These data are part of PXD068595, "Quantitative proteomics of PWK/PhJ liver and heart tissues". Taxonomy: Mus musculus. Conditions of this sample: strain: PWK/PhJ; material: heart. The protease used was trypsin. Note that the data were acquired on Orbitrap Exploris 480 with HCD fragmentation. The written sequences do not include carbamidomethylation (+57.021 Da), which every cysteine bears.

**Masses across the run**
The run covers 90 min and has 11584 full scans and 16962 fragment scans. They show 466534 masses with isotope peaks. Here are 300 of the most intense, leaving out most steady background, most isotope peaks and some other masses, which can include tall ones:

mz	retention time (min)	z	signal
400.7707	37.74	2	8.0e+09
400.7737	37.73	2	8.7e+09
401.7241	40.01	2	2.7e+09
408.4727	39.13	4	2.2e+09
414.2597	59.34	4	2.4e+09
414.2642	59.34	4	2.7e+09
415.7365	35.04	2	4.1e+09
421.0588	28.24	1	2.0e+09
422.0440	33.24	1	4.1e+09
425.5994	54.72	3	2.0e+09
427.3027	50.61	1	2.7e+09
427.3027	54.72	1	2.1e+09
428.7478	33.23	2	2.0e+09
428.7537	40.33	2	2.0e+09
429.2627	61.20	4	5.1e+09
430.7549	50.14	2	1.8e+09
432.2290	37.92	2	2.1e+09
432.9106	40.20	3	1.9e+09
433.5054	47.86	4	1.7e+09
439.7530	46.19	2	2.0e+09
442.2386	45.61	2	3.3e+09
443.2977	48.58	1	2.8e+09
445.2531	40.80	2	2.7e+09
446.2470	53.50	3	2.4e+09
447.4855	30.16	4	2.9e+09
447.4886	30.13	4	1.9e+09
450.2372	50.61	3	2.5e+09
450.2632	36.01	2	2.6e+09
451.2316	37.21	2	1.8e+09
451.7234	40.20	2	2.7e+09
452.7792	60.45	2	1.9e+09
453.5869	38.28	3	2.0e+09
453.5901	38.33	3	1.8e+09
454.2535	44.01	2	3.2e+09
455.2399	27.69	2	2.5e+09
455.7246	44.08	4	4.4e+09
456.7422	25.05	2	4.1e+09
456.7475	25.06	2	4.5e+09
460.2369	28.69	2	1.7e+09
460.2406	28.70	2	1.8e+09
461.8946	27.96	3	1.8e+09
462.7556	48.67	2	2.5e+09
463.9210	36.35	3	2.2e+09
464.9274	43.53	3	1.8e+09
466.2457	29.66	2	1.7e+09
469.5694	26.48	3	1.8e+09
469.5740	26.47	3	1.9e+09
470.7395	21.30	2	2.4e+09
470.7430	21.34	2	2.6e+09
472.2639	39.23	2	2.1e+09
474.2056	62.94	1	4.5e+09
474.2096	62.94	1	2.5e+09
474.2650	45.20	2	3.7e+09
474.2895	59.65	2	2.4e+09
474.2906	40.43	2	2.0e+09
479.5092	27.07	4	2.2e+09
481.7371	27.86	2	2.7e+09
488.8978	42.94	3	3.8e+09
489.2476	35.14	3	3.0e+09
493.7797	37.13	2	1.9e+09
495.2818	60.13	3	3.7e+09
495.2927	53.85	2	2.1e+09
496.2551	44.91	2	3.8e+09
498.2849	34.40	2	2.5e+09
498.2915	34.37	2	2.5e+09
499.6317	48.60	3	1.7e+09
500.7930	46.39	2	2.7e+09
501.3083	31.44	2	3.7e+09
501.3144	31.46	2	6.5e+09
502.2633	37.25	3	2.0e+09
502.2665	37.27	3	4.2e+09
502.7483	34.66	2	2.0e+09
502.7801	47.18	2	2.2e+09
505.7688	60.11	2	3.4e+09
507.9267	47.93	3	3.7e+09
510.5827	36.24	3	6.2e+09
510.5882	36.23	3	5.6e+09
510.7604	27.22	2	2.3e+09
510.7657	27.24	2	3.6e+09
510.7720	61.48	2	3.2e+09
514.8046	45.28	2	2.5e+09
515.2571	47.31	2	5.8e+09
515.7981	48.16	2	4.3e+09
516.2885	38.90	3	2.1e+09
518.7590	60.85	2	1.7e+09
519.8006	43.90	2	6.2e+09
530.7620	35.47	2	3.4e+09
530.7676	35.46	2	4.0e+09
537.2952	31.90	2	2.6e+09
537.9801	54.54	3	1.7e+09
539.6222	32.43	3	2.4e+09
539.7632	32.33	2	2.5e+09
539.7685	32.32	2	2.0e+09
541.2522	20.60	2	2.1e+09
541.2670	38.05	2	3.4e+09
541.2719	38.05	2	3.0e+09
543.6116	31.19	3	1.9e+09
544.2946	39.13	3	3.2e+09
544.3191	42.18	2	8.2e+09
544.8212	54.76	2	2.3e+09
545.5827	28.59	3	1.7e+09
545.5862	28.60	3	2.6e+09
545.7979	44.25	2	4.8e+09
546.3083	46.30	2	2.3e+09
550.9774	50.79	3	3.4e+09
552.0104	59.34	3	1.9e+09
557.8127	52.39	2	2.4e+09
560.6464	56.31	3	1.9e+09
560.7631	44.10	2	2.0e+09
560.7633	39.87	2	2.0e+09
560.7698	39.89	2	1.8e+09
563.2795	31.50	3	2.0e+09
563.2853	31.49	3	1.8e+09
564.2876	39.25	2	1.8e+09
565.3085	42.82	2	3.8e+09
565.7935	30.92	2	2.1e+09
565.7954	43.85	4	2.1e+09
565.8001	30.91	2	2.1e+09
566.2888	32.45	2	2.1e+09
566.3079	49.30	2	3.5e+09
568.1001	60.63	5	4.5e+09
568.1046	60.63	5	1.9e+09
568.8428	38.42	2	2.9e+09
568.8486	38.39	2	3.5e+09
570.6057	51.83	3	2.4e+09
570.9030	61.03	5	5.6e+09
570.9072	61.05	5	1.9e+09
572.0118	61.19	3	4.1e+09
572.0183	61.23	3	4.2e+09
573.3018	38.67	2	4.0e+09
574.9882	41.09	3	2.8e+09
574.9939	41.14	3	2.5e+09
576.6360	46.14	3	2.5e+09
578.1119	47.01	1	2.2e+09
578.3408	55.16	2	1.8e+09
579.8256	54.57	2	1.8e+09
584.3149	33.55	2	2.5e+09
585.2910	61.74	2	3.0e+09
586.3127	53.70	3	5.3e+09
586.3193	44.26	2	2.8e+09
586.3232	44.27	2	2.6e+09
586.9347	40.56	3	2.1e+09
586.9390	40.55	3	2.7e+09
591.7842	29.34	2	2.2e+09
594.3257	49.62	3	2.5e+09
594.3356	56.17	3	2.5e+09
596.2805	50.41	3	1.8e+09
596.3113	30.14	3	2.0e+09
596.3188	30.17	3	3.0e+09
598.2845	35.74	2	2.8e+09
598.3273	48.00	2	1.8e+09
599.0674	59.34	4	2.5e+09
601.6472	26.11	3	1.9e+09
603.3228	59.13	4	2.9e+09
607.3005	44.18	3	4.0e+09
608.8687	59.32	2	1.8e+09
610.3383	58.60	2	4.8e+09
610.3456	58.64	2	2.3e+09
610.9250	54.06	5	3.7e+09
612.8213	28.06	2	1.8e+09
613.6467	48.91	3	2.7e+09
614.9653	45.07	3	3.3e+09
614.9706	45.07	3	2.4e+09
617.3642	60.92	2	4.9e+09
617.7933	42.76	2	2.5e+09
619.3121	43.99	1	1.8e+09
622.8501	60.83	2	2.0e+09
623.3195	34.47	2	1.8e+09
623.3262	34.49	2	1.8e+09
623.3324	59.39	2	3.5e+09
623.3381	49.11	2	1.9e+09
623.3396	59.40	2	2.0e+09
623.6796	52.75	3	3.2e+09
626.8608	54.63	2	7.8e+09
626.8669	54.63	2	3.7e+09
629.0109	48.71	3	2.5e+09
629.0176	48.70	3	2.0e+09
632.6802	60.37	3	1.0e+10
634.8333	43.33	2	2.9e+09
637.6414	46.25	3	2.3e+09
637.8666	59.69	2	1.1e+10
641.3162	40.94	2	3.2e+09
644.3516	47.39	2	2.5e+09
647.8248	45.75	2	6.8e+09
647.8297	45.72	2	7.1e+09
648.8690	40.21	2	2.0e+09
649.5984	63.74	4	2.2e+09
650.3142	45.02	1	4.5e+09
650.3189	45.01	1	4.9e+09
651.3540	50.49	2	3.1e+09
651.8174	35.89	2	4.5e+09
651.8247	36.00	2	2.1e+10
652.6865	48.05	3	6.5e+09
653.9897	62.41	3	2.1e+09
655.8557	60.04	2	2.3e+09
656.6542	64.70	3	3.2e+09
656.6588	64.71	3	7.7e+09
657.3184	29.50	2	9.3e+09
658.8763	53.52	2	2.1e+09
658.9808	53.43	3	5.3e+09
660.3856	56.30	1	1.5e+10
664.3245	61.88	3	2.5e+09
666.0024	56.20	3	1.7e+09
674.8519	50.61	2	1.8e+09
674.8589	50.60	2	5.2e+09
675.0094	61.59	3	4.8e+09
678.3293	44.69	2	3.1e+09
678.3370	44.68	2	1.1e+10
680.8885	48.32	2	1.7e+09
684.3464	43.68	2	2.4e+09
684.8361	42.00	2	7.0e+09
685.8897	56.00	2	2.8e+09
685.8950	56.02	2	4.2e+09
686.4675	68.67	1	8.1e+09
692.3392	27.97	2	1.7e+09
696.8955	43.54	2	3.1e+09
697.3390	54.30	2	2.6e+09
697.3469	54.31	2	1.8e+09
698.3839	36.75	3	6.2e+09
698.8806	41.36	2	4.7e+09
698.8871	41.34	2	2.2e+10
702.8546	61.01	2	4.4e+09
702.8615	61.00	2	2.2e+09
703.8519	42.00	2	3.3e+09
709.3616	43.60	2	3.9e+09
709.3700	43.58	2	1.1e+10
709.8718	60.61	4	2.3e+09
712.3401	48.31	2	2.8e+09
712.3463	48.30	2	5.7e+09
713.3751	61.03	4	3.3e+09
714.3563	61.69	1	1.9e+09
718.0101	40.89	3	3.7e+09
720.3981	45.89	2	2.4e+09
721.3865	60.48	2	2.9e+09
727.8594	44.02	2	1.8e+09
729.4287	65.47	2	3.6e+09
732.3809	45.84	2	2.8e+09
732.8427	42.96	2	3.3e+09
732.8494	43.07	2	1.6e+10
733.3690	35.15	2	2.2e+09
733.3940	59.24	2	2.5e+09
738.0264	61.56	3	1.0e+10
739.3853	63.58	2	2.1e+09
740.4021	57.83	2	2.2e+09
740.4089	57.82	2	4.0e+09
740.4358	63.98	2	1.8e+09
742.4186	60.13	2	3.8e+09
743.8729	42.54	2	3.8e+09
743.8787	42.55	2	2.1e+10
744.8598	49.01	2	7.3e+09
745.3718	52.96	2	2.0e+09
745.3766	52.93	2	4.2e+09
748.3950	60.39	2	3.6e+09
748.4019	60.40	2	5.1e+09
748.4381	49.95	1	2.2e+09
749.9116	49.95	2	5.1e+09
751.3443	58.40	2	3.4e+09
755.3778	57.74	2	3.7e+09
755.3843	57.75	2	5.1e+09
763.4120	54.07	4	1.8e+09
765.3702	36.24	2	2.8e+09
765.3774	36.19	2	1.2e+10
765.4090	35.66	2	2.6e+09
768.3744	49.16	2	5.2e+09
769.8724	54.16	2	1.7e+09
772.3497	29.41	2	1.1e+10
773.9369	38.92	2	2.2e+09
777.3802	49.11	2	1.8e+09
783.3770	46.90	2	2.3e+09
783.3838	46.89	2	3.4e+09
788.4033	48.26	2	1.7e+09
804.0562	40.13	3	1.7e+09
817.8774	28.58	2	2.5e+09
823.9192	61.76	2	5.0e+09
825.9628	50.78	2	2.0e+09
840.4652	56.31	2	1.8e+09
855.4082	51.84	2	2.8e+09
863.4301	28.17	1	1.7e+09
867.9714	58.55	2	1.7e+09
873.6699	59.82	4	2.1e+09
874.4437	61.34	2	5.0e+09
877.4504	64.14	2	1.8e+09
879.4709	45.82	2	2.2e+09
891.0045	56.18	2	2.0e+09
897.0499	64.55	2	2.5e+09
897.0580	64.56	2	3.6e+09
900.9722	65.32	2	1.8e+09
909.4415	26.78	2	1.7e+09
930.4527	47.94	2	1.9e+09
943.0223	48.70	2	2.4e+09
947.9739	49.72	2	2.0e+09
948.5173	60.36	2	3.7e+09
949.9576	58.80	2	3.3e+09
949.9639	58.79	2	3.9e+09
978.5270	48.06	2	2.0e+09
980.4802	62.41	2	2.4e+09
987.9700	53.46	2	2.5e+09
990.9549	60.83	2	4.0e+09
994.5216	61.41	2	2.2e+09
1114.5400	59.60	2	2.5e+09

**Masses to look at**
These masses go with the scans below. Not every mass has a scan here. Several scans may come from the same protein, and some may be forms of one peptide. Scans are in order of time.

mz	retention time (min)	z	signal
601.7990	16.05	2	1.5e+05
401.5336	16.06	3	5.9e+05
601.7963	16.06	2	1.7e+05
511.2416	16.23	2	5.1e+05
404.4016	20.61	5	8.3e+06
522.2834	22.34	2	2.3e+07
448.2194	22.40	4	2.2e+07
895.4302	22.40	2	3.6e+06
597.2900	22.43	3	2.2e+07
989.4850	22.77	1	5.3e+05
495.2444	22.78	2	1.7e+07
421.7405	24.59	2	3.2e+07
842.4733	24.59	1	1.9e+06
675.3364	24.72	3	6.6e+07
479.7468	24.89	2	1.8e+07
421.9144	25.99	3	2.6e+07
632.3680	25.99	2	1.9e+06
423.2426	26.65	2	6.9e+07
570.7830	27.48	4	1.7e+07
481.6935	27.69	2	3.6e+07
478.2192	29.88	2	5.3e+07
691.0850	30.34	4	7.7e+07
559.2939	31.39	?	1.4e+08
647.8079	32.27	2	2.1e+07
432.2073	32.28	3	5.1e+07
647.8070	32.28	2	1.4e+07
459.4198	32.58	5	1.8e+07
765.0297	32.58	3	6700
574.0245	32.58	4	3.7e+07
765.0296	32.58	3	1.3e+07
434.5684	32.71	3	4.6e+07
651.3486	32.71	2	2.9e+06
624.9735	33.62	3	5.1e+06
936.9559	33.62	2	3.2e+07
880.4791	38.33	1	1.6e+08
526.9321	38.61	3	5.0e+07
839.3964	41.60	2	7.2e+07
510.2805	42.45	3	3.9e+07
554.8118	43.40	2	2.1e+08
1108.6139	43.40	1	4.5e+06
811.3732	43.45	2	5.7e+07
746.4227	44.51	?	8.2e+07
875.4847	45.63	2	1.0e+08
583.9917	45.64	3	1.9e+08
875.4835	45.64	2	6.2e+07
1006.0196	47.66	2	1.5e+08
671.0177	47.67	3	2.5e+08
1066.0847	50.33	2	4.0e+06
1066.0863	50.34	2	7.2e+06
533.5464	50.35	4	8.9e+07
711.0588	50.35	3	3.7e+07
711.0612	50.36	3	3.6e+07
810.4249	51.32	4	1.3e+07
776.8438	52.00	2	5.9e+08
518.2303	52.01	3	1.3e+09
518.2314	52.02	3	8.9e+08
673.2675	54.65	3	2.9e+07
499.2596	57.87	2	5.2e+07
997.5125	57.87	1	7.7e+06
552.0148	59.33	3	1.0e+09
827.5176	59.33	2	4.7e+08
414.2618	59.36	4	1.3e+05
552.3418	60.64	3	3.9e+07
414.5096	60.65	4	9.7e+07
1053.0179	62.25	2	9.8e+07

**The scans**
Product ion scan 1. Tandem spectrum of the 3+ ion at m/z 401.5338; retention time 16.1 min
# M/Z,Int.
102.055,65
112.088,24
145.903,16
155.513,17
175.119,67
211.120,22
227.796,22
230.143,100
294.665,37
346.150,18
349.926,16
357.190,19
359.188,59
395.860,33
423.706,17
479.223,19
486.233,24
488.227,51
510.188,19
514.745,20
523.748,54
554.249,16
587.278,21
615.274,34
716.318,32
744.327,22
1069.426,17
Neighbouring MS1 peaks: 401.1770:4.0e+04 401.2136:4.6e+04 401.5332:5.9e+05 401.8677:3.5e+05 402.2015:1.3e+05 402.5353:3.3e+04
What it could be:
* AREEEEQRR, 0.99
Source protein: Nexilin (Nexn, Q7TPW1)
Interpreted peaks:
ion	m/z
immonium E	102.055
immonium R-NH3	112.088
y1	175.119
b2-NH3	211.120
y3^2+	230.143
y4^2+	294.665
b3	357.190
y5^2+	359.188
p-NH3^3+	395.860
y6^2+	423.706
y7-H2O^2+	479.223
b4	486.233
y7^2+	488.227
b8^2+	514.745
a5	587.278
b5	615.274
a6	716.318
b6	744.327

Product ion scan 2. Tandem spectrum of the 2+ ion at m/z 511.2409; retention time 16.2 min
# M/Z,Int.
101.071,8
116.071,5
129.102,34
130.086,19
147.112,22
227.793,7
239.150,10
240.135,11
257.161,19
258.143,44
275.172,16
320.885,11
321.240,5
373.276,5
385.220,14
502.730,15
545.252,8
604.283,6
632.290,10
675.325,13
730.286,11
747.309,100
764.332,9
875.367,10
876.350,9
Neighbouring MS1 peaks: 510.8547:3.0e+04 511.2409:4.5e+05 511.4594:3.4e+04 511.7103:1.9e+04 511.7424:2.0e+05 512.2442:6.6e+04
What it could be:
* RVECSDQK, 0.99
Source protein: Tripartite motif-containing protein 72 (Trim72, Q1XH17)
Interpreted peaks:
ion	m/z
immonium Q	101.071
y1-H2O	129.102
y1-NH3	130.086
y1	147.112
b2-NH3	239.150
y2-H2O	257.161
y2-NH3	258.143
y2	275.172
b3	385.220
p-NH3^2+	502.730
b4	545.252
b5	632.290
b6-NH3	730.286
b6	747.309
b7	875.367

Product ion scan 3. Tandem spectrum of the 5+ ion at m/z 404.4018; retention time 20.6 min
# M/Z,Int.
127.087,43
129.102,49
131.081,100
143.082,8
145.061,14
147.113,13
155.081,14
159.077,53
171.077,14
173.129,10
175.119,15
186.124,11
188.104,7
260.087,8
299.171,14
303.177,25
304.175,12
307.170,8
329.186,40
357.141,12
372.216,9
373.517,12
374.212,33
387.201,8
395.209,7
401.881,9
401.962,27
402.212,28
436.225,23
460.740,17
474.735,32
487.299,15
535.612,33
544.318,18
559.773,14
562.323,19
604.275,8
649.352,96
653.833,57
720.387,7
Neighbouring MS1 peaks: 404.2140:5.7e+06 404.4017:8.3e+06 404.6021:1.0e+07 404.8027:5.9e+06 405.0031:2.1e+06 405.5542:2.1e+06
What it could be:
* GPSGDP[+15.9949]GKP[+15.9949]GERGHP[+15.9949]GLAGAR, 0.35
Source protein: Collagen alpha-2(I) chain (Col1a2, Q01149), if the peptide is right
Interpreted peaks:
ion	m/z
a2	127.087
b2	155.081
y1	175.119
internal SGD	260.087
internal P[+15.9949]GK	299.171
y3	303.177
y7^2+	329.186
internal PSGD	357.141
y4	374.212
y13^3+	436.225
y5	487.299
y16^3+	535.612
y6	544.318
b13-NH3^2+	604.275
y13^2+	653.833

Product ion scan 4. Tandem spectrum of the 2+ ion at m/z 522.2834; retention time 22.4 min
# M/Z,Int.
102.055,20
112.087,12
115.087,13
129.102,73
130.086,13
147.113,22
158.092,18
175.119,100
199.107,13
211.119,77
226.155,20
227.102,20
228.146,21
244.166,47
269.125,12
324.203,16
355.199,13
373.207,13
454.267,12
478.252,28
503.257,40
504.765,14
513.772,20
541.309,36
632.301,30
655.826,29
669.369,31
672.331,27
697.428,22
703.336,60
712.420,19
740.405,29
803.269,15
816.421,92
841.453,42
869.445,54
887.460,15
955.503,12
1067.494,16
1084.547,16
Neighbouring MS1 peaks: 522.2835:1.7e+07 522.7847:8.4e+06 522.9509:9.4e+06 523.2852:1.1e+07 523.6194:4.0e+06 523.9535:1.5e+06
What it could be:
* ARLAEQAER, 0.99
Source protein: 14-3-3 protein gamma (Ywhag, P61982) (or a close relative)
Interpreted peaks:
ion	m/z
immonium E	102.055
immonium R-NH3	112.087
y1-NH3	158.092
y1	175.119
b2-NH3	211.119
b2	228.146
b3-NH3	324.203
y8-NH3^2+	478.252
y4	503.257
p-NH3^2+	513.772
b5	541.309
y5	632.301
b6	669.369
y6	703.336
b7	740.405
y7	816.421
a8	841.453
b8	869.445
y8-NH3	955.503

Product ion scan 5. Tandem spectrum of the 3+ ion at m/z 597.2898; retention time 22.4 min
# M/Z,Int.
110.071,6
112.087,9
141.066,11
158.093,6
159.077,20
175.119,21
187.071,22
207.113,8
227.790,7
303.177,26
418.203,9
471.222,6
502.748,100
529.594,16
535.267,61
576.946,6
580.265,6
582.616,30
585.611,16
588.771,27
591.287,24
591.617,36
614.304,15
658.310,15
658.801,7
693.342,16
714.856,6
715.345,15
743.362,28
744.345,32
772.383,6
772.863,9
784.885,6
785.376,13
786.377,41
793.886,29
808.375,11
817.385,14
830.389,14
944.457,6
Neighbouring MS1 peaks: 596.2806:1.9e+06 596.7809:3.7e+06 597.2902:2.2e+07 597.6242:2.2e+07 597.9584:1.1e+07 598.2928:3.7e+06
What it could be:
* GETGLRGDTGNTGRDGAR, 0.99
Source protein: Collagen alpha-2(I) chain (Col1a2, Q01149)
Interpreted peaks:
ion	m/z
immonium R-NH3	112.087
y1-NH3	158.093
a2	159.077
y1	175.119
b2	187.071
y3	303.177
y4	418.203
y10^2+	502.748
y16^3+	535.267
b12^2+	580.265
y12^2+	588.771
p-H2O^3+	591.287
p-NH3^3+	591.617
y6-NH3	614.304
y13-NH3^2+	658.310
y14-NH3^2+	714.856
y7-NH3	715.345
y15-NH3^2+	743.362
b15^2+	744.345
b16^2+	772.863
b8	786.377
y16-NH3^2+	793.886
b17^2+	808.375

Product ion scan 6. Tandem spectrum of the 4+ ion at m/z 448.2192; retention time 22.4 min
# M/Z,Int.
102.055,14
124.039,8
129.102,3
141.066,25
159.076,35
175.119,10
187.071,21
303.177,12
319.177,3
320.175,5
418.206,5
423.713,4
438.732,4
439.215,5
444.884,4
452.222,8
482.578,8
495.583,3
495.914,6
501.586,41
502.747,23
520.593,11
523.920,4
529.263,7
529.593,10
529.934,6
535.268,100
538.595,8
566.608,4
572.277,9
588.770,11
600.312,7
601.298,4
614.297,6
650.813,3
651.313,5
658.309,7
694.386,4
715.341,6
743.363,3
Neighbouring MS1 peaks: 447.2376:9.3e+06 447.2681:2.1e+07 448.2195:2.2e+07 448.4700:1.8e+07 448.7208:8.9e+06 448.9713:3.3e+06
The same neutral mass as scan 5, in a different charge state and at about the same time. The peaks in common include that scan's b2, y1, y3, y4, y10^2+, y12^2+ and y16^3+.
What it could be:
* GETGLRGDTGNTGRDGAR, 0.99
Source protein: Collagen alpha-2(I) chain (Col1a2, Q01149)
Interpreted peaks:
ion	m/z
immonium E	102.055
a2	159.076
y1	175.119
b2	187.071
y3	303.177
y4	418.206
y8^2+	423.713
y13^3+	444.884
y9^2+	452.222
y14^3+	482.578
y15^3+	501.586
y10^2+	502.747
y16^3+	535.268
y12^2+	588.770
y6-NH3	614.297
y13-NH3^2+	658.309
y7-NH3	715.341
y15-NH3^2+	743.363

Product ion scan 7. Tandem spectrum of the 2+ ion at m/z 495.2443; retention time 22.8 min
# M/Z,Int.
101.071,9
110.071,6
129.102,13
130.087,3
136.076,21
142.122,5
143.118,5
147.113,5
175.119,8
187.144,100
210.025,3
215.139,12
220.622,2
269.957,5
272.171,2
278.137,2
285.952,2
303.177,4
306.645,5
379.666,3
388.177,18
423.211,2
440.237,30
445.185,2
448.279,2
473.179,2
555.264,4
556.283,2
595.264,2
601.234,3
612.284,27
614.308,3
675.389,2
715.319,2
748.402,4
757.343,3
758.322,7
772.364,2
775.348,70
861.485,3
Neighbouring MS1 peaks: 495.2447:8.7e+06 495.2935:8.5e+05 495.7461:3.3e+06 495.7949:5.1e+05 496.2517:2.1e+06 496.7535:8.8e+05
What it could be:
* TIYGDHQR, 0.99
Source protein: Acetyl-coenzyme A synthetase 2-like, mitochondrial (Acss1, Q99NB1)
Interpreted peaks:
ion	m/z
immonium Q	101.071
immonium H	110.071
immonium Y	136.076
y1	175.119
a2	187.144
b2	215.139
y4^2+	278.137
y2	303.177
y5^2+	306.645
y6-NH3^2+	379.666
y6^2+	388.177
y3-NH3	423.211
y3	440.237
internal YGDH	473.179
y4	555.264
y5-NH3	595.264
y5	612.284
y6-H2O	757.343
y6-NH3	758.322
y6	775.348

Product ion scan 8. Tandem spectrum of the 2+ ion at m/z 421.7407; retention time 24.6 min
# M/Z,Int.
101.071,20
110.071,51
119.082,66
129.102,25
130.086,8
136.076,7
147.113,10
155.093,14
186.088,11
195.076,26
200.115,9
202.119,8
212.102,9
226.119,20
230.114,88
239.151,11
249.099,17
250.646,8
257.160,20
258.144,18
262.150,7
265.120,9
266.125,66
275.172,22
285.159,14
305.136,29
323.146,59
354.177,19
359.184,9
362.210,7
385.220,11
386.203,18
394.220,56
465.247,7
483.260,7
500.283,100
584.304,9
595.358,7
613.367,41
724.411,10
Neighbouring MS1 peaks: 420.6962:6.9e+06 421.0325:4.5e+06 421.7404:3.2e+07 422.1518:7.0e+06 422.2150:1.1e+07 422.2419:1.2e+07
What it could be:
* TQLPQQK, 0.99
Source protein: Tripartite motif-containing protein 72 (Trim72, Q1XH17)
Interpreted peaks:
ion	m/z
immonium Q	101.071
y1-H2O	129.102
y1-NH3	130.086
y1	147.113
a2	202.119
b2-H2O	212.102
b2	230.114
y4^2+	250.646
y2-H2O	257.160
y2-NH3	258.144
y2	275.172
internal PQQ	354.177
y3-H2O	385.220
y3-NH3	386.203
y4-NH3	483.260
y4	500.283
y5	613.367

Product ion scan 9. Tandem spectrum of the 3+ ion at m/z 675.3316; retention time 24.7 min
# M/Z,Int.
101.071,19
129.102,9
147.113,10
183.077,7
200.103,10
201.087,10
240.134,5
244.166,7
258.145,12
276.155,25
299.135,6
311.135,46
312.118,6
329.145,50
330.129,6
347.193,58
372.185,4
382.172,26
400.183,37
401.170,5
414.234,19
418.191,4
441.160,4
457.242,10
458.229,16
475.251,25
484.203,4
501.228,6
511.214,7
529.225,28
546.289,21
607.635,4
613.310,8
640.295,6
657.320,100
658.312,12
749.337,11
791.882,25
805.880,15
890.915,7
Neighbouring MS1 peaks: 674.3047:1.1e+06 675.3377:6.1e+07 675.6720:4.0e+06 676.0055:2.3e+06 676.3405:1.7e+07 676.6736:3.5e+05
What it could be: none found

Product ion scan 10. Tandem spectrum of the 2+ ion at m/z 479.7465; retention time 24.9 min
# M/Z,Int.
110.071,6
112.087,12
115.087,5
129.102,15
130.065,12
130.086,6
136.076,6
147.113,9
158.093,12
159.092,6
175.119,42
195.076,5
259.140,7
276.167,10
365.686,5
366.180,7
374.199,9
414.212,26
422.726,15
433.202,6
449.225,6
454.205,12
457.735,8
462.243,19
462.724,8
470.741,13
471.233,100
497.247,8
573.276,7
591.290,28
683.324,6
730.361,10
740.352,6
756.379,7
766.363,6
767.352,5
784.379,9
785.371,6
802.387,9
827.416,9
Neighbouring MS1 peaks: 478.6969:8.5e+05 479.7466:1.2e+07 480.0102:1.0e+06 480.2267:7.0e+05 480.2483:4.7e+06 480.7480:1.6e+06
What it could be:
* NPREWTR, 0.99
Source protein: Glycogen phosphorylase, muscle form (Pygm, Q9WUB3)
Interpreted peaks:
ion	m/z
immonium R-NH3	112.087
y1-NH3	158.093
immonium W	159.092
y1	175.119
b2-NH3	195.076
y2-NH3	259.140
y2	276.167
y5-NH3^2+	365.686
y5^2+	374.199
y6-NH3^2+	414.212
y6^2+	422.726
y3	462.243
p-H2O^2+	470.741
p-NH3^2+	471.233
b4	497.247
y4-H2O	573.276
y4	591.290
b5	683.324
y5-NH3	730.361
a6	756.379
b6-H2O	766.363
b6-NH3	767.352
b6	784.379
y6-NH3	827.416

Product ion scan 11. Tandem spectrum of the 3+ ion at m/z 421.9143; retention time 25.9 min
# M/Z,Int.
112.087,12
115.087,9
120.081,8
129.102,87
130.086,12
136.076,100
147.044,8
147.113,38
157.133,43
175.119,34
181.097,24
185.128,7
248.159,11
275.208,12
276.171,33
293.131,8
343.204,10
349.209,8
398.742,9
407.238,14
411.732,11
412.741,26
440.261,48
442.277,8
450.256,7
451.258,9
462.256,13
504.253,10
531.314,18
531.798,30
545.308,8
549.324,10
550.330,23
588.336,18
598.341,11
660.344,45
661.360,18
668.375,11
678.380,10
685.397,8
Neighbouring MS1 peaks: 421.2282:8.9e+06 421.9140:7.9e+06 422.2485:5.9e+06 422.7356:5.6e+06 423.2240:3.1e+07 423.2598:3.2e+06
What it could be:
* ALRTPERPPAR, 0.99
Source protein: Tripartite motif-containing protein 72 (Trim72, Q1XH17)
Interpreted peaks:
ion	m/z
immonium R-NH3	112.087
a2	157.133
y1	175.119
b2	185.128
y7^2+	411.732
b7^2+	412.741
y4	440.261
b4	442.277
y8^2+	462.256
y9-NH3^2+	531.798
b10^2+	545.308
y10-NH3^2+	588.336
b6	668.375

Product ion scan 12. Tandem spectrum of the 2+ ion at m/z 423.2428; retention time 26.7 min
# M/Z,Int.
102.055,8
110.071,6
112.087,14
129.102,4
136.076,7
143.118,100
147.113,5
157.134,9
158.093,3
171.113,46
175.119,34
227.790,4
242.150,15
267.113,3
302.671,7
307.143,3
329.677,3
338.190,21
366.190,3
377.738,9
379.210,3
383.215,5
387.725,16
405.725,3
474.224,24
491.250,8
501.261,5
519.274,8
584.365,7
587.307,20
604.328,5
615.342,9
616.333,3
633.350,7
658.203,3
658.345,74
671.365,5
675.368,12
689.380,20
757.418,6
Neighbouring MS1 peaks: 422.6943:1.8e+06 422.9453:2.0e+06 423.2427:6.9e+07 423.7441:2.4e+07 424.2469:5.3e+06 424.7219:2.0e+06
What it could be: not identified

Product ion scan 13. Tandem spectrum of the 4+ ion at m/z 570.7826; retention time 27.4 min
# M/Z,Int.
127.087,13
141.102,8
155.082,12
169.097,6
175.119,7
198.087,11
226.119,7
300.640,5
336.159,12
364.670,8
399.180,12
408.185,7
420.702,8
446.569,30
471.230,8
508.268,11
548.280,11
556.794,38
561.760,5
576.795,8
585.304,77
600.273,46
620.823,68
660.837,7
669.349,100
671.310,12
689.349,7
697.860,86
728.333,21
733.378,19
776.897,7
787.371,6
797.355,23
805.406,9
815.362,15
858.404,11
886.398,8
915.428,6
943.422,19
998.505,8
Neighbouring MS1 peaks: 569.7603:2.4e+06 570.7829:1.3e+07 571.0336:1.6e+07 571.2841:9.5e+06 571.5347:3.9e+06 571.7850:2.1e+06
What it could be:
* RGSP[+15.9949]GEAGSAGPAGPP[+15.9949]GLRGSP[+15.9949]GSR, 0.70
Source protein: Collagen alpha-2(I) chain (Col1a2, Q01149), if the peptide is right
Interpreted peaks:
ion	m/z
internal GP-CO	127.087
internal PA-CO	141.102
internal GP	155.082
internal PA	169.097
y1	175.119
internal AGP	226.119
b6^2+	300.640
b7^2+	336.159
b8^2+	364.670
b9-H2O^2+	399.180
b9^2+	408.185
y14^3+	446.569
b5	471.230
y10^2+	508.268
y11-NH3^2+	548.280
y11^2+	556.794
y12-NH3^2+	576.795
y12^2+	585.304
b6	600.273
y13^2+	620.823
y14-NH3^2+	660.837
y14^2+	669.349
b7	671.310
y15-NH3^2+	689.349
y15^2+	697.860
b8	728.333
y16^2+	733.378
y17^2+	776.897
a9	787.371
b9-H2O	797.355
y18^2+	805.406
b9	815.362
a10	858.404
b10	886.398
a11	915.428
b11	943.422
y10-NH3	998.505

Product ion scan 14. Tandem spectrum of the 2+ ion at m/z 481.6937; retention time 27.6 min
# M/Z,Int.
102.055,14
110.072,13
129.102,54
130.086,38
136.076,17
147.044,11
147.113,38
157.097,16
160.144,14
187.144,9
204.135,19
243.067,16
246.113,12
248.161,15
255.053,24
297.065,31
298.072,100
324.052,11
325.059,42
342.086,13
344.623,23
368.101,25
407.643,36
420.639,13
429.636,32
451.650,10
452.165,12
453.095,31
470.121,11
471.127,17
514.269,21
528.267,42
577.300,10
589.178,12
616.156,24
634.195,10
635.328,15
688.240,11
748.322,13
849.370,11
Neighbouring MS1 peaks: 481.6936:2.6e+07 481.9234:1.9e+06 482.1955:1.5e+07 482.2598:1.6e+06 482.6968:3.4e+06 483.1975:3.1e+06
What it could be: no confident match

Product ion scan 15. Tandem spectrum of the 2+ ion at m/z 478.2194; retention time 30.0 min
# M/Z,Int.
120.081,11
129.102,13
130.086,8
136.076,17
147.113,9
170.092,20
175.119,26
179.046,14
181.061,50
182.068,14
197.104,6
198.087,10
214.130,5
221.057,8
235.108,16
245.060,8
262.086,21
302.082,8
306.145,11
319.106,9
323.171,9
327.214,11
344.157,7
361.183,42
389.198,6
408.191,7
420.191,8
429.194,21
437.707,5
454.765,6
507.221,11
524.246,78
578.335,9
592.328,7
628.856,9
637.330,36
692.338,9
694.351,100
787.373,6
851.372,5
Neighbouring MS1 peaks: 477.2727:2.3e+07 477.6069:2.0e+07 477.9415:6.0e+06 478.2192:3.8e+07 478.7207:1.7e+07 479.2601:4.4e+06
What it could be:
* NM[+15.9949]GLYGER, 0.99
Source protein: Aspartate aminotransferase, mitochondrial (Got2, P05202)
Interpreted peaks:
ion	m/z
immonium Y	136.076
y1	175.119
b2-CH4SO	198.087
b2-NH3	245.060
b2	262.086
b3-NH3	302.082
b3	319.106
y3-NH3	344.157
y3	361.183
y4-NH3	507.221
y4	524.246
y5	637.330
y6	694.351

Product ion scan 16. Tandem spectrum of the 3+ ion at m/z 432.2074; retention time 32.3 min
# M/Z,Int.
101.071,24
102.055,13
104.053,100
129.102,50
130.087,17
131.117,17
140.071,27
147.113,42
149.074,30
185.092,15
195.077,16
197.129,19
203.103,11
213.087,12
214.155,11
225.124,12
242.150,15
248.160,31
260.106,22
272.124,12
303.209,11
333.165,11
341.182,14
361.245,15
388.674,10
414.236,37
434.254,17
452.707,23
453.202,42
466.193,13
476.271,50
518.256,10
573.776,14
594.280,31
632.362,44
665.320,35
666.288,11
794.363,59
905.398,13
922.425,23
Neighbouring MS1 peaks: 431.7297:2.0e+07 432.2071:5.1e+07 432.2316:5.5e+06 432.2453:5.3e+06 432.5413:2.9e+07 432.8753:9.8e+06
What it could be:
* MQLQEACMRK, 0.99
Source protein: Tripartite motif-containing protein 72 (Trim72, Q1XH17)
Interpreted peaks:
ion	m/z
immonium Q	101.071
immonium E	102.055
immonium M	104.053
y1-H2O	129.102
y1-NH3	130.087
y1	147.113
internal QL-CO	214.155
internal QL	242.150
b2	260.106
y2	303.209
y5^2+	333.165
y6-H2O^2+	388.674
y3	434.254
y7-H2O^2+	452.707
y7-NH3^2+	453.202
y8^2+	518.256
y9-NH3^2+	573.776
y4	594.280
y5	665.320
y6	794.363
y7-NH3	905.398
y7	922.425

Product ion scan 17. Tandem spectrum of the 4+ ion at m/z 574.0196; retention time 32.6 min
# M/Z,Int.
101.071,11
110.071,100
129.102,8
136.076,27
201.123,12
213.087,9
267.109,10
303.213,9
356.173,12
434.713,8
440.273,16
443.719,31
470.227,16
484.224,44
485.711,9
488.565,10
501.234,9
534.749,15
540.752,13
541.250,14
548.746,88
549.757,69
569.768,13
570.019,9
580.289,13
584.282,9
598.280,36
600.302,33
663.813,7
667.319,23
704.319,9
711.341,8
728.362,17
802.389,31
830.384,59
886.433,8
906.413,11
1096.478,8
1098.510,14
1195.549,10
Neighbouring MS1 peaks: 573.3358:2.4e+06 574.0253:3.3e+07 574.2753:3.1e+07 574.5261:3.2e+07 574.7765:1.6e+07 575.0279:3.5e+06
What it could be:
* RFFESYHEVPDGTQCHRK, 0.99
Source protein: NADH dehydrogenase [ubiquinone] 1 alpha subcomplex subunit 11 (Ndufa11, Q9D8B4)
Interpreted peaks:
ion	m/z
immonium Q	101.071
immonium H	110.071
y1-H2O	129.102
immonium Y	136.076
internal PD	213.087
internal HE	267.109
y2	303.213
y5-NH3^2+	356.173
y7-H2O^2+	434.713
y3	440.273
y7^2+	443.719
b7^2+	484.224
y12^3+	488.565
y8^2+	501.234
y9-H2O^2+	540.752
y9-NH3^2+	541.250
b8^2+	548.746
y9^2+	549.757
p-NH3^4+	569.768
p-NH3^4+ M+1	570.019
b4	580.289
b9^2+	598.280
y4	600.302
y11^2+	663.813
b5	667.319
b11^2+	704.319
y5-NH3	711.341
y5	728.362
a6	802.389
b6	830.384
y7	886.433
b8	1096.478
y9	1098.510
b9	1195.549

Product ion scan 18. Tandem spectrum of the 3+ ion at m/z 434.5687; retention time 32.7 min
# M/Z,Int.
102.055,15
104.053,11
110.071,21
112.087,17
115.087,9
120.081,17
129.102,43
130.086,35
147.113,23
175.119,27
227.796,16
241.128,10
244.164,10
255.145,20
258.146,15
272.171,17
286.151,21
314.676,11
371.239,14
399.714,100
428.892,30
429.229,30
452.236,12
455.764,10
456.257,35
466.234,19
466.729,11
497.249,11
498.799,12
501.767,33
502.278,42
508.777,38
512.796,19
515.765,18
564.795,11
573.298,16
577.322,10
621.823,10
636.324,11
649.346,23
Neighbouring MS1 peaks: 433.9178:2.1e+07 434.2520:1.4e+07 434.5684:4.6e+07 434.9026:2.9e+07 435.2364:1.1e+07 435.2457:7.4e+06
What it could be:
* REPNRFMVPR, 0.99
Source protein: Glycogen phosphorylase, muscle form (Pygm, Q9WUB3)
Interpreted peaks:
ion	m/z
immonium E	102.055
immonium M	104.053
immonium R-NH3	112.087
immonium F	120.081
y1	175.119
y2-NH3	255.145
y2	272.171
b2	286.151
y3	371.239
p-NH3^3+	428.892
p-NH3^3+ M+1	429.229
b7^2+	466.234
b4	497.249
y4	502.278
y8^2+	508.777
b8^2+	515.765
y9^2+	573.298
b5-NH3	636.324
y5	649.346

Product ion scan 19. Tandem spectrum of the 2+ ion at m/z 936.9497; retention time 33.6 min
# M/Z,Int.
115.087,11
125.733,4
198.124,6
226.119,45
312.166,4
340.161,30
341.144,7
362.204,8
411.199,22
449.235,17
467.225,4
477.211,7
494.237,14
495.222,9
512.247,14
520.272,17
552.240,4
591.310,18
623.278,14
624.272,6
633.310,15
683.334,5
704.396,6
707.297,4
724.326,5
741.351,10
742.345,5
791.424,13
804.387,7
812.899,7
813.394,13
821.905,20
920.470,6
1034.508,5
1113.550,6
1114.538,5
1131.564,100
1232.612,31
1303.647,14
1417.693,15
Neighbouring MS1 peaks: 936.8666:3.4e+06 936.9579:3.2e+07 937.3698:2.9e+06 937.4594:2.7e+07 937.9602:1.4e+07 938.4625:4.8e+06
What it could be:
* ETPQNATPNESLAASSQK, 0.99
Source protein: Nascent polypeptide-associated complex subunit alpha, muscle-specific form (Naca, P70670)
Interpreted peaks:
ion	m/z
internal PQ-CO	198.124
internal PQ	226.119
internal PQN	340.161
internal PNE	341.144
y3	362.204
internal PQNA	411.199
y4	449.235
internal PQNAT	512.247
y5	520.272
b5-H2O	552.240
y6	591.310
b6-H2O	623.278
y7	704.396
b7-H2O	724.326
y8	791.424
y16-H2O^2+	812.899
y16-NH3^2+	813.394
y16^2+	821.905
y9	920.470
y10	1034.508
y11-H2O	1113.550
y11-NH3	1114.538
y11	1131.564
y12	1232.612
y13	1303.647
y14	1417.693

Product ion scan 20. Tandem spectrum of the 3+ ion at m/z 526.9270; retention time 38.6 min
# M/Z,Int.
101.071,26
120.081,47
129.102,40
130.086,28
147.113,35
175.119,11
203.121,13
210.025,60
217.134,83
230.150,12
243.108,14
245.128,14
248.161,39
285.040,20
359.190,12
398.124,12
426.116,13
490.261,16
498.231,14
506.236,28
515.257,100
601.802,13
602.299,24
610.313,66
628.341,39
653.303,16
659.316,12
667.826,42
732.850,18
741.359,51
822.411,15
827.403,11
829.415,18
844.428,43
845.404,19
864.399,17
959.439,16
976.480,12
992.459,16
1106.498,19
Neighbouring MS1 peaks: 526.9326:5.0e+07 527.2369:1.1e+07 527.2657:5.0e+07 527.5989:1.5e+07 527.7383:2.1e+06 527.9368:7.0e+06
What it could be:
* PFDSRFPNQNQTK, 0.99
Source protein: Cytochrome c oxidase subunit 6B1 (Cox6b1, P56391)
Interpreted peaks:
ion	m/z
immonium Q	101.071
immonium F	120.081
y1-H2O	129.102
y1-NH3	130.086
y1	147.113
a2	217.134
y2-H2O	230.150
internal NQ	243.108
b2	245.128
y2	248.161
y3-NH3	359.190
y4	490.261
internal FDSR	506.236
y10-NH3^2+	601.802
y10^2+	610.313
y11-NH3^2+	659.316
y11^2+	667.826
y12-NH3^2+	732.850
y12^2+	741.359
y7	829.415
y8	976.480

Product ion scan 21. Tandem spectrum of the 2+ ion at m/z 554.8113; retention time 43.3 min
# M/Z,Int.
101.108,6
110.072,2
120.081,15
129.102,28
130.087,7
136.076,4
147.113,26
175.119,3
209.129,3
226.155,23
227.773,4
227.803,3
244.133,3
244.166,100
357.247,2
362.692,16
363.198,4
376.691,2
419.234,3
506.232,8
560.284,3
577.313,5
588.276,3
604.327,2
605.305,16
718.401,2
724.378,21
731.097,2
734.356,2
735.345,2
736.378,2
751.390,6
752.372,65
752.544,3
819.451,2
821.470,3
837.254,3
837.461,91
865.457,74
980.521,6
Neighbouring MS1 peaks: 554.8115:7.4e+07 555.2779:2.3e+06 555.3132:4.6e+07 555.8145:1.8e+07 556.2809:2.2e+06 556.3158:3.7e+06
What it could be:
* FSRDVFLPK, 0.99
Source protein: Aspartate aminotransferase, mitochondrial (Got2, P05202)
Interpreted peaks:
ion	m/z
immonium K	101.108
immonium F	120.081
y1-H2O	129.102
y1-NH3	130.087
y1	147.113
y2-H2O	226.155
y2	244.166
y3	357.247
b6^2+	376.691
b4	506.232
a5	577.313
b5-NH3	588.276
b5	605.305
a6	724.378
b6-H2O	734.356
b6-NH3	735.345
b6	752.372
a7	837.461
b7	865.457

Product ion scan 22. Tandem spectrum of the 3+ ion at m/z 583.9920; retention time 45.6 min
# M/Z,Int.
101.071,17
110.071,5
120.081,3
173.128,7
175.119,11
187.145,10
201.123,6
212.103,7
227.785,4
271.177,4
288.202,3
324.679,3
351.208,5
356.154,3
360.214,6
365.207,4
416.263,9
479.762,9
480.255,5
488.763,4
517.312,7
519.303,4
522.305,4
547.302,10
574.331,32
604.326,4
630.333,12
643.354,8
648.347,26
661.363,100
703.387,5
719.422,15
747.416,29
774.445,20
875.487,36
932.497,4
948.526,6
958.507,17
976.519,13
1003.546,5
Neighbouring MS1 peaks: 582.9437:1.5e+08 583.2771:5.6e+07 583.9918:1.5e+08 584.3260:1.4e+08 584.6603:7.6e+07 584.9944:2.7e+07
What it could be:
* SGRFVTVQTISGTGALR, 0.99
Source protein: Aspartate aminotransferase, mitochondrial (Got2, P05202)
Interpreted peaks:
ion	m/z
immonium Q	101.071
immonium F	120.081
internal VT-CO	173.128
y1	175.119
internal VT	201.123
y2-NH3	271.177
y2	288.202
b6^2+	324.679
b7-H2O^2+	365.207
y4	416.263
b9-H2O^2+	479.762
b9-NH3^2+	480.255
b9^2+	488.763
y5	517.312
a5	519.303
b5	547.302
y6	574.331
b6-H2O	630.333
y7-H2O	643.354
b6	648.347
y7	661.363
a7	719.422
b7	747.416
y8	774.445
b8	875.487
a9	948.526
b9-H2O	958.507
b9	976.519
y10	1003.546

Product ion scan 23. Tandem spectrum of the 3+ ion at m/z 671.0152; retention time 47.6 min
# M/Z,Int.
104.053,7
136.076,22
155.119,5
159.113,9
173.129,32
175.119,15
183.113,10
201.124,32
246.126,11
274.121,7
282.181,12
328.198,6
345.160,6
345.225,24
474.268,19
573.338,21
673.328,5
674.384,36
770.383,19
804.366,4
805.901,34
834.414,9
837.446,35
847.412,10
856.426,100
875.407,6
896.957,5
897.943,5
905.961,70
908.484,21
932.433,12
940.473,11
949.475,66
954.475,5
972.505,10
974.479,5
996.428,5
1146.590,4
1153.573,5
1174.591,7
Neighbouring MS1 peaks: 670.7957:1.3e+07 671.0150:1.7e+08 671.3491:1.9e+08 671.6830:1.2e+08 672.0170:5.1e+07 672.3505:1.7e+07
What it could be:
* LSVTATRENMAYTVEGIR, 0.99
Source protein: Cytochrome b-c1 complex subunit 2, mitochondrial (Uqcrc2, Q9DB77)
Interpreted peaks:
ion	m/z
immonium M	104.053
immonium Y	136.076
a2	173.129
y1	175.119
b2-H2O	183.113
b2	201.124
b3-H2O	282.181
y3-NH3	328.198
y3	345.225
y4	474.268
y5	573.338
y6	674.384
y13^2+	770.383
y14^2+	805.901
y7	837.446
y15^2+	856.426
y16-H2O^2+	896.957
y16^2+	905.961
y8	908.484
y17-H2O^2+	940.473
y17^2+	949.475
b9	972.505
a11	1146.590
y10	1153.573
b11	1174.591

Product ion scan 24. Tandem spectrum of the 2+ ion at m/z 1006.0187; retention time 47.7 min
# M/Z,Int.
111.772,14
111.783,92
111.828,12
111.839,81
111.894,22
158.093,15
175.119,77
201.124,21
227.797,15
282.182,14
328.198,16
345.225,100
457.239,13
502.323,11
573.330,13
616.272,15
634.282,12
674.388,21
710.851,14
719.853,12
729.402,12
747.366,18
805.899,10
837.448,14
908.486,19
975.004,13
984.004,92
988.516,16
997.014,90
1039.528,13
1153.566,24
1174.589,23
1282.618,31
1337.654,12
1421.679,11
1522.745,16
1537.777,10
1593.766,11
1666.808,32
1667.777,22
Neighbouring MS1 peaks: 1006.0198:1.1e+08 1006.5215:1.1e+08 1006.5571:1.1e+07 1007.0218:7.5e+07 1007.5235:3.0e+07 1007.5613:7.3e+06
Same neutral mass as scan 23, at another charge and at about the same time. Recurring here: that scan's b11, y1, y3, y6, y7, y8, y10 and y14^2+.
What it could be:
* LSVTATRENMAYTVEGIR, 0.99
Source protein: Cytochrome b-c1 complex subunit 2, mitochondrial (Uqcrc2, Q9DB77)
Interpreted peaks:
ion	m/z
y1-NH3	158.093
y1	175.119
b2	201.124
b3-H2O	282.182
y3-NH3	328.198
y3	345.225
y4-NH3	457.239
b6	573.330
y6	674.388
b13-H2O^2+	710.851
b13^2+	719.853
y14^2+	805.899
y7	837.448
y8	908.486
p-H2O^2+	997.014
y9	1039.528
y10	1153.566
b11	1174.589
y11	1282.618
b12	1337.654
b13-NH3	1421.679
y13-NH3	1522.745
b14	1537.777
y14-NH3	1593.766
b15	1666.808

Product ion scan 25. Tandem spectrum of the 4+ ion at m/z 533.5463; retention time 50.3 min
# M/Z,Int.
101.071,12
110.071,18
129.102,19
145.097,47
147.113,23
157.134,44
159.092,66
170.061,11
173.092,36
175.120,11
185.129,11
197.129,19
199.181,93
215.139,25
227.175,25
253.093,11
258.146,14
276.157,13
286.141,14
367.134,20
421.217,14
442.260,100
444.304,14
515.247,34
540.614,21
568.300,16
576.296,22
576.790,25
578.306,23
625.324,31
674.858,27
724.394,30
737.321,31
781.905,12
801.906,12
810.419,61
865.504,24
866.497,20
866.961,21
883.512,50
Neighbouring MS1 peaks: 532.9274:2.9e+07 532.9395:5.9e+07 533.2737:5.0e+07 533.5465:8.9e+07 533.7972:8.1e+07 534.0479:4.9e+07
What it could be:
* LITAIGDVVNHDPAVGDRLR, 0.99
Source protein: Glycogen phosphorylase, muscle form (Pygm, Q9WUB3)
Interpreted peaks:
ion	m/z
immonium H	110.071
internal TA-CO	145.097
internal AI-CO	157.134
internal TA	173.092
y1	175.120
internal AI	185.129
internal IT-H2O	197.129
a2	199.181
internal IT	215.139
b2	227.175
internal HD	253.093
internal IGD	286.141
internal NHD	367.134
y8^2+	442.260
y3	444.304
y15^3+	540.614
y10^2+	568.300
y16^3+	578.306
y11^2+	625.324
y12^2+	674.858
y13^2+	724.394
y14^2+	781.905
y15-NH3^2+	801.906
y15^2+	810.419
y8-H2O	865.504
y16^2+	866.961
y8	883.512

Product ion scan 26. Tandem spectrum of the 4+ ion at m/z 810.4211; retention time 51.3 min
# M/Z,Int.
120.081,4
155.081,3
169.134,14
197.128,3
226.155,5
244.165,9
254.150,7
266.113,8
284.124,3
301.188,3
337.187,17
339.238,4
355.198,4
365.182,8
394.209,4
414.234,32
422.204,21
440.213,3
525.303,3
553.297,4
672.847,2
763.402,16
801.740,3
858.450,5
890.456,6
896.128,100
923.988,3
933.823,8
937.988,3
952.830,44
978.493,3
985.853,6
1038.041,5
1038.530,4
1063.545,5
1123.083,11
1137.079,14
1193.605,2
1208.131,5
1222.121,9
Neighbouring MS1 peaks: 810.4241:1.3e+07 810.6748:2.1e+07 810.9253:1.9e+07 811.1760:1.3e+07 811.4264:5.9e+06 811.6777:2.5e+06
What it could be:
* EGPVGLP[+15.9949]GIDGRP[+15.9949]GPIGPAGPRGEAGNIGFP[+15.9949]GPK, 0.30
Source protein: Collagen alpha-2(I) chain (Col1a2, Q01149), if the peptide is right
Interpreted peaks:
ion	m/z
immonium F	120.081
internal GP	155.081
internal PV-CO	169.134
internal PV	197.128
y2-H2O	226.155
y2	244.165
internal GPV	254.150
b3-H2O	266.113
b3	284.124
y3	301.188
b4-H2O	365.182
y4	414.234
b5-H2O	422.204
b5	440.213
a6	525.303
b6	553.297
y24^3+	763.402
y25^3+	801.740
y27^3+	858.450
y28^3+	896.128
y29^3+	933.823
y30^3+	952.830
y31^3+	985.853
y22^2+	1038.041
y25-NH3^2+	1193.605

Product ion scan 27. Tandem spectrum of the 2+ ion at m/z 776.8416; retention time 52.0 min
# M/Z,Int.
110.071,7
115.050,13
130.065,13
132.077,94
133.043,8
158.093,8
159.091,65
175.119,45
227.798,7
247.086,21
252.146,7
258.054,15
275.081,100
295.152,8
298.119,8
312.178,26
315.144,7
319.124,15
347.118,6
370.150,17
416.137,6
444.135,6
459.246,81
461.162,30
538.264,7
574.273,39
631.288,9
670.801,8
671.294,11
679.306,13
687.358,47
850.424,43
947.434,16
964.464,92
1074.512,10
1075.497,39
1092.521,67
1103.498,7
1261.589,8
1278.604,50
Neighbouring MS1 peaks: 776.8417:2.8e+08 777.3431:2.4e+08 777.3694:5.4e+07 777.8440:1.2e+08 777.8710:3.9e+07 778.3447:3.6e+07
What it could be:
* NCWQNYLDFHR, 0.99
Source protein: Cytochrome c oxidase subunit 6B1 (Cox6b1, P56391)
Interpreted peaks:
ion	m/z
immonium H	110.071
immonium C(cam)	133.043
y1-NH3	158.093
immonium W	159.091
y1	175.119
a2	247.086
b2-NH3	258.054
b2	275.081
y2-NH3	295.152
y2	312.178
internal WQ	315.144
internal CW-CO	319.124
internal CW	347.118
b3-NH3	444.135
y3	459.246
b3	461.162
y4	574.273
y9-NH3^2+	631.288
y5	687.358
y6	850.424
y7-NH3	947.434
y7	964.464
y8-H2O	1074.512
y8-NH3	1075.497
y8	1092.521
y9	1278.604

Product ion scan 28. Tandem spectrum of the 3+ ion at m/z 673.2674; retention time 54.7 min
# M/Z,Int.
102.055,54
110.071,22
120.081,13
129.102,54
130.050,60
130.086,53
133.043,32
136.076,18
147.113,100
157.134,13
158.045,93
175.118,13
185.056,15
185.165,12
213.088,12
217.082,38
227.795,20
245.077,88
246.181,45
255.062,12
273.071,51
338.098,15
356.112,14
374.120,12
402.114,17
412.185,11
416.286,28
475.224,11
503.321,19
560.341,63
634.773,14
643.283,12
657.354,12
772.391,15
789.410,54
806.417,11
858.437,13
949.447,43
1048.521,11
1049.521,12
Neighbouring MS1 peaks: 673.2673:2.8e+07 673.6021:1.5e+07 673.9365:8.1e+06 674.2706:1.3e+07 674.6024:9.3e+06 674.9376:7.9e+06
What it could be: unassigned

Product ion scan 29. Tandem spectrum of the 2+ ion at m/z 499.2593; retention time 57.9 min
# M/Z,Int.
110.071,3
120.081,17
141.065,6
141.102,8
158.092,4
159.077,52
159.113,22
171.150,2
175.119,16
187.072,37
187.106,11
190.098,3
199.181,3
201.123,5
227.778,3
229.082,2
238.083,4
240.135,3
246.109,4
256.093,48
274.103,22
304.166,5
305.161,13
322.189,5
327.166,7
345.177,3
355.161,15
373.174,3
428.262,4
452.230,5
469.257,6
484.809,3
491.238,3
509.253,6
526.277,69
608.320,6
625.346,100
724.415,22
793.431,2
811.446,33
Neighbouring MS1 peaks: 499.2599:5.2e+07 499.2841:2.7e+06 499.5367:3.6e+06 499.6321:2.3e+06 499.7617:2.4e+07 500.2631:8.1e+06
What it could be:
* DASVVGFFR, 0.99
Source protein: Protein disulfide-isomerase A3 (Pdia3, P27773)
Interpreted peaks:
ion	m/z
immonium F	120.081
y1-NH3	158.092
a2	159.077
internal SV-CO	159.113
y1	175.119
b2	187.072
internal SV	187.106
a3	246.109
b3-H2O	256.093
b3	274.103
internal VGF	304.166
y2-NH3	305.161
y2	322.189
a4	345.177
b4-H2O	355.161
b4	373.174
y3-NH3	452.230
y3	469.257
y4-NH3	509.253
y4	526.277
y5-NH3	608.320
y5	625.346
y6	724.415
y7-H2O	793.431
y7	811.446

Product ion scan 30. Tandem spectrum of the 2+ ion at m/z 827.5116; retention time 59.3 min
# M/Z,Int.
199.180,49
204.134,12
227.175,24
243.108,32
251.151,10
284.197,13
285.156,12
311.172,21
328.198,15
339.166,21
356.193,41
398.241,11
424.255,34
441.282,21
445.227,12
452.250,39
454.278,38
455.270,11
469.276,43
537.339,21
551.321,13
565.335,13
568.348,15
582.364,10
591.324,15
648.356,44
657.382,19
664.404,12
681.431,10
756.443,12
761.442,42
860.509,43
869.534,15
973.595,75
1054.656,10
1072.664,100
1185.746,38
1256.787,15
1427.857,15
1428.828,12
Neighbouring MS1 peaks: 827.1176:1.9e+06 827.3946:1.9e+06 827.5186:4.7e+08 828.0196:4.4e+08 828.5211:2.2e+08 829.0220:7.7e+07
What it could be:
* LLGNAIVIVLGHHLGK, 0.99
Source protein: Hemoglobin subunit beta-2 (Hbb-b2, P02089) (or a close relative)
Interpreted peaks:
ion	m/z
a2	199.180
y2	204.134
b2	227.175
internal GNA	243.108
internal HL	251.151
b3	284.197
internal LGN	285.156
internal LGNA	356.193
b4	398.241
a5	441.282
b5-NH3	452.250
y4	454.278
b5	469.276
b6-NH3	565.335
b6	582.364
y6	648.356
b7-NH3	664.404
b7	681.431
y7	761.442
y8	860.509
y9	973.595
y10	1072.664
y11	1185.746
y12	1256.787
y14	1427.857

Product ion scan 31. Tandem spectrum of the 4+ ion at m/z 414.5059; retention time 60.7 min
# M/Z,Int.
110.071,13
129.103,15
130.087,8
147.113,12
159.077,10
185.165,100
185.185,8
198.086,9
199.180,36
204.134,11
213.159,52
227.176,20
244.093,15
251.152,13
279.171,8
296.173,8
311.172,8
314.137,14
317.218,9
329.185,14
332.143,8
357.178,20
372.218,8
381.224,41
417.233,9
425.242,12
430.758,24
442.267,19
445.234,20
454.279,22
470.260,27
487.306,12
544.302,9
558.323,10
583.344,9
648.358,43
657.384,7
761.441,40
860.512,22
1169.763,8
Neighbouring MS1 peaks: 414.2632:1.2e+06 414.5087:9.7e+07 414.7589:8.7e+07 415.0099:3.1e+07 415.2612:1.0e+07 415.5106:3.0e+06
Against scan 30, this peptide measures about 0.99 Da heavier. Shared peaks include that scan's b2, y2, y4, y6, y7 and y8. Moved by the same mass: scan 30's b5 to 470.260, b6 to 583.344.
What it could be:
* LLGN[+0.9840]AIVIVLGHHLGK, 0.95
Source protein: Hemoglobin subunit beta-2 (Hbb-b2, P02089) (or a close relative)
Interpreted peaks:
ion	m/z
immonium H	110.071
y1-H2O	129.103
y1-NH3	130.087
y1	147.113
internal IV-CO	185.165
a2	199.180
y2	204.134
internal IV	213.159
b2	227.176
internal GN[+0.9840]A	244.093
internal HL	251.152
y5^2+	296.173
y3	317.218
internal LGN[+0.9840]A	357.178
y7^2+	381.224
y8^2+	430.758
a5	442.267
internal LGHH	445.234
y4	454.279
b5	470.260
y9^2+	487.306
b6	583.344
y6	648.358
y7	761.441
y8	860.512

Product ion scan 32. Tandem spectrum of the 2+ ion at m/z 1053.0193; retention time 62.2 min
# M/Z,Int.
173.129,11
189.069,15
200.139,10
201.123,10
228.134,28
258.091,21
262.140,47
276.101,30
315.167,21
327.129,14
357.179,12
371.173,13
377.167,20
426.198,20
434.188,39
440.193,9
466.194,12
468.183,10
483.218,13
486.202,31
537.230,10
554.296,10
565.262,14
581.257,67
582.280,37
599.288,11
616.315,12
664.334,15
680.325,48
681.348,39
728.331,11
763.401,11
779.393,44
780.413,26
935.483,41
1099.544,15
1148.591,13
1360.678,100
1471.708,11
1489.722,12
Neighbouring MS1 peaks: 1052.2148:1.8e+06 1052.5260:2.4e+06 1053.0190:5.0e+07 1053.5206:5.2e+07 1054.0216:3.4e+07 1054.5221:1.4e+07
What it could be: unidentified

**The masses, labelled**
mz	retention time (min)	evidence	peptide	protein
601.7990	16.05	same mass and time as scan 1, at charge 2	AREEEEQRR	Nexn
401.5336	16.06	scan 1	AREEEEQRR	Nexn
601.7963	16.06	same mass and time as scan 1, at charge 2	AREEEEQRR	Nexn
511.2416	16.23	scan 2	RVECSDQK	Trim72
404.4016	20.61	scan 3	GPSGDP[+15.9949]GKP[+15.9949]GERGHP[+15.9949]GLAGAR (only a guess)	Col1a2, if the peptide is right
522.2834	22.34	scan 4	ARLAEQAER	Ywhag (or a close relative)
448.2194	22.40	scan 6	GETGLRGDTGNTGRDGAR	Col1a2
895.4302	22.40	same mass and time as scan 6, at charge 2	GETGLRGDTGNTGRDGAR	Col1a2
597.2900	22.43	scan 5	GETGLRGDTGNTGRDGAR	Col1a2
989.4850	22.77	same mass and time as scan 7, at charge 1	TIYGDHQR	Acss1
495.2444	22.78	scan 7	TIYGDHQR	Acss1
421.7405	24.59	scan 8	TQLPQQK	Trim72
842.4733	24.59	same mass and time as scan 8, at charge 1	TQLPQQK	Trim72
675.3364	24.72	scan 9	unlabelled	-
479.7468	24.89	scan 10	NPREWTR	Pygm
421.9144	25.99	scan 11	ALRTPERPPAR	Trim72
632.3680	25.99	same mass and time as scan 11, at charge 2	ALRTPERPPAR	Trim72
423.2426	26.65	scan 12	unlabelled	-
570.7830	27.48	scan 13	RGSP[+15.9949]GEAGSAGPAGPP[+15.9949]GLRGSP[+15.9949]GSR (uncertain)	Col1a2, if the peptide is right
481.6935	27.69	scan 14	unlabelled	-
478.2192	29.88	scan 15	NM[+15.9949]GLYGER	Got2
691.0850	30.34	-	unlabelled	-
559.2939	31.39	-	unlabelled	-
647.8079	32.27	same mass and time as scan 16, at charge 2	MQLQEACMRK	Trim72
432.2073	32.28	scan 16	MQLQEACMRK	Trim72
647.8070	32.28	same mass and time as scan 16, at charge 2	MQLQEACMRK	Trim72
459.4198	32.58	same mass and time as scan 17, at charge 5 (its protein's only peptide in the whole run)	RFFESYHEVPDGTQCHRK	Ndufa11 (rests on one peptide)
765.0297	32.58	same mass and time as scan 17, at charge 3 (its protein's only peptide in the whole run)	RFFESYHEVPDGTQCHRK	Ndufa11 (rests on one peptide)
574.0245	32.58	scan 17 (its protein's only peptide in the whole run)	RFFESYHEVPDGTQCHRK	Ndufa11 (rests on one peptide)
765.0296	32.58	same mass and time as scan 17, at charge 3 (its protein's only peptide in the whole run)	RFFESYHEVPDGTQCHRK	Ndufa11 (rests on one peptide)
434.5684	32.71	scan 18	REPNRFMVPR	Pygm
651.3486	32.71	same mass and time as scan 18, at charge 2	REPNRFMVPR	Pygm
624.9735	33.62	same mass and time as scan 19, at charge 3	ETPQNATPNESLAASSQK	Naca
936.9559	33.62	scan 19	ETPQNATPNESLAASSQK	Naca
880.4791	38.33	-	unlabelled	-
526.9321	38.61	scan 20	PFDSRFPNQNQTK	Cox6b1
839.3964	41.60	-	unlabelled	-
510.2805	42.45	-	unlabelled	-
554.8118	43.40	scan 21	FSRDVFLPK	Got2
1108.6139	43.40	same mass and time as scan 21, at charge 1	FSRDVFLPK	Got2
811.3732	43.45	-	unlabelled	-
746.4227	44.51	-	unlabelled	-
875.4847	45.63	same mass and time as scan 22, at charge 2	SGRFVTVQTISGTGALR	Got2
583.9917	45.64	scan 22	SGRFVTVQTISGTGALR	Got2
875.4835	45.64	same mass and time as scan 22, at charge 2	SGRFVTVQTISGTGALR	Got2
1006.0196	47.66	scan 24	LSVTATRENMAYTVEGIR	Uqcrc2
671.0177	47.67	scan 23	LSVTATRENMAYTVEGIR	Uqcrc2
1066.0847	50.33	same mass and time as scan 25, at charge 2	LITAIGDVVNHDPAVGDRLR	Pygm
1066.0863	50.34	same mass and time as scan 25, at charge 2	LITAIGDVVNHDPAVGDRLR	Pygm
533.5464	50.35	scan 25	LITAIGDVVNHDPAVGDRLR	Pygm
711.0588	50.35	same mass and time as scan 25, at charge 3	LITAIGDVVNHDPAVGDRLR	Pygm
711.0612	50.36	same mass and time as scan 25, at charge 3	LITAIGDVVNHDPAVGDRLR	Pygm
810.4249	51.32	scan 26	EGPVGLP[+15.9949]GIDGRP[+15.9949]GPIGPAGPRGEAGNIGFP[+15.9949]GPK (only a guess)	Col1a2, if the peptide is right
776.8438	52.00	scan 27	NCWQNYLDFHR	Cox6b1
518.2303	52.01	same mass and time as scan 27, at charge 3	NCWQNYLDFHR	Cox6b1
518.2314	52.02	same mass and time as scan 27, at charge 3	NCWQNYLDFHR	Cox6b1
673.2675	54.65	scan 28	unlabelled	-
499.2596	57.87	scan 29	DASVVGFFR	Pdia3
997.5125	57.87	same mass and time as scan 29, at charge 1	DASVVGFFR	Pdia3
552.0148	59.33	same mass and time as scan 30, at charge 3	LLGNAIVIVLGHHLGK	Hbb-b2 (or a close relative)
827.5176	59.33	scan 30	LLGNAIVIVLGHHLGK	Hbb-b2 (or a close relative)
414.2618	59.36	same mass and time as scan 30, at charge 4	LLGNAIVIVLGHHLGK	Hbb-b2 (or a close relative)
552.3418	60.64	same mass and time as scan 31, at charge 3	LLGN[+0.9840]AIVIVLGHHLGK	Hbb-b2 (or a close relative)
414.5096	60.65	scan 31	LLGN[+0.9840]AIVIVLGHHLGK	Hbb-b2 (or a close relative)
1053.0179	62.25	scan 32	unlabelled	-

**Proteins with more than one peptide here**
- Scans 2, 8, 11 and 16: 4 peptides of Tripartite motif-containing protein 72 (Trim72, Q1XH17). These scans cover residues 131-147, 310-317 and 402-412 of its 477 residues.
- Scans 10, 18 and 25: 3 peptides of Glycogen phosphorylase, muscle form (Pygm, Q9WUB3). These scans cover residues 593-602, 623-642 and 794-800 of its 842 residues.
- Scans 15, 21 and 22: 3 peptides of Aspartate aminotransferase, mitochondrial (Got2, P05202). These scans cover residues 123-139, 151-159 and 280-287 of its 430 residues.
- Scans 20 and 27: 2 peptides of Cytochrome c oxidase subunit 6B1 (Cox6b1, P56391). These scans cover residues 16-39 of its 86 residues.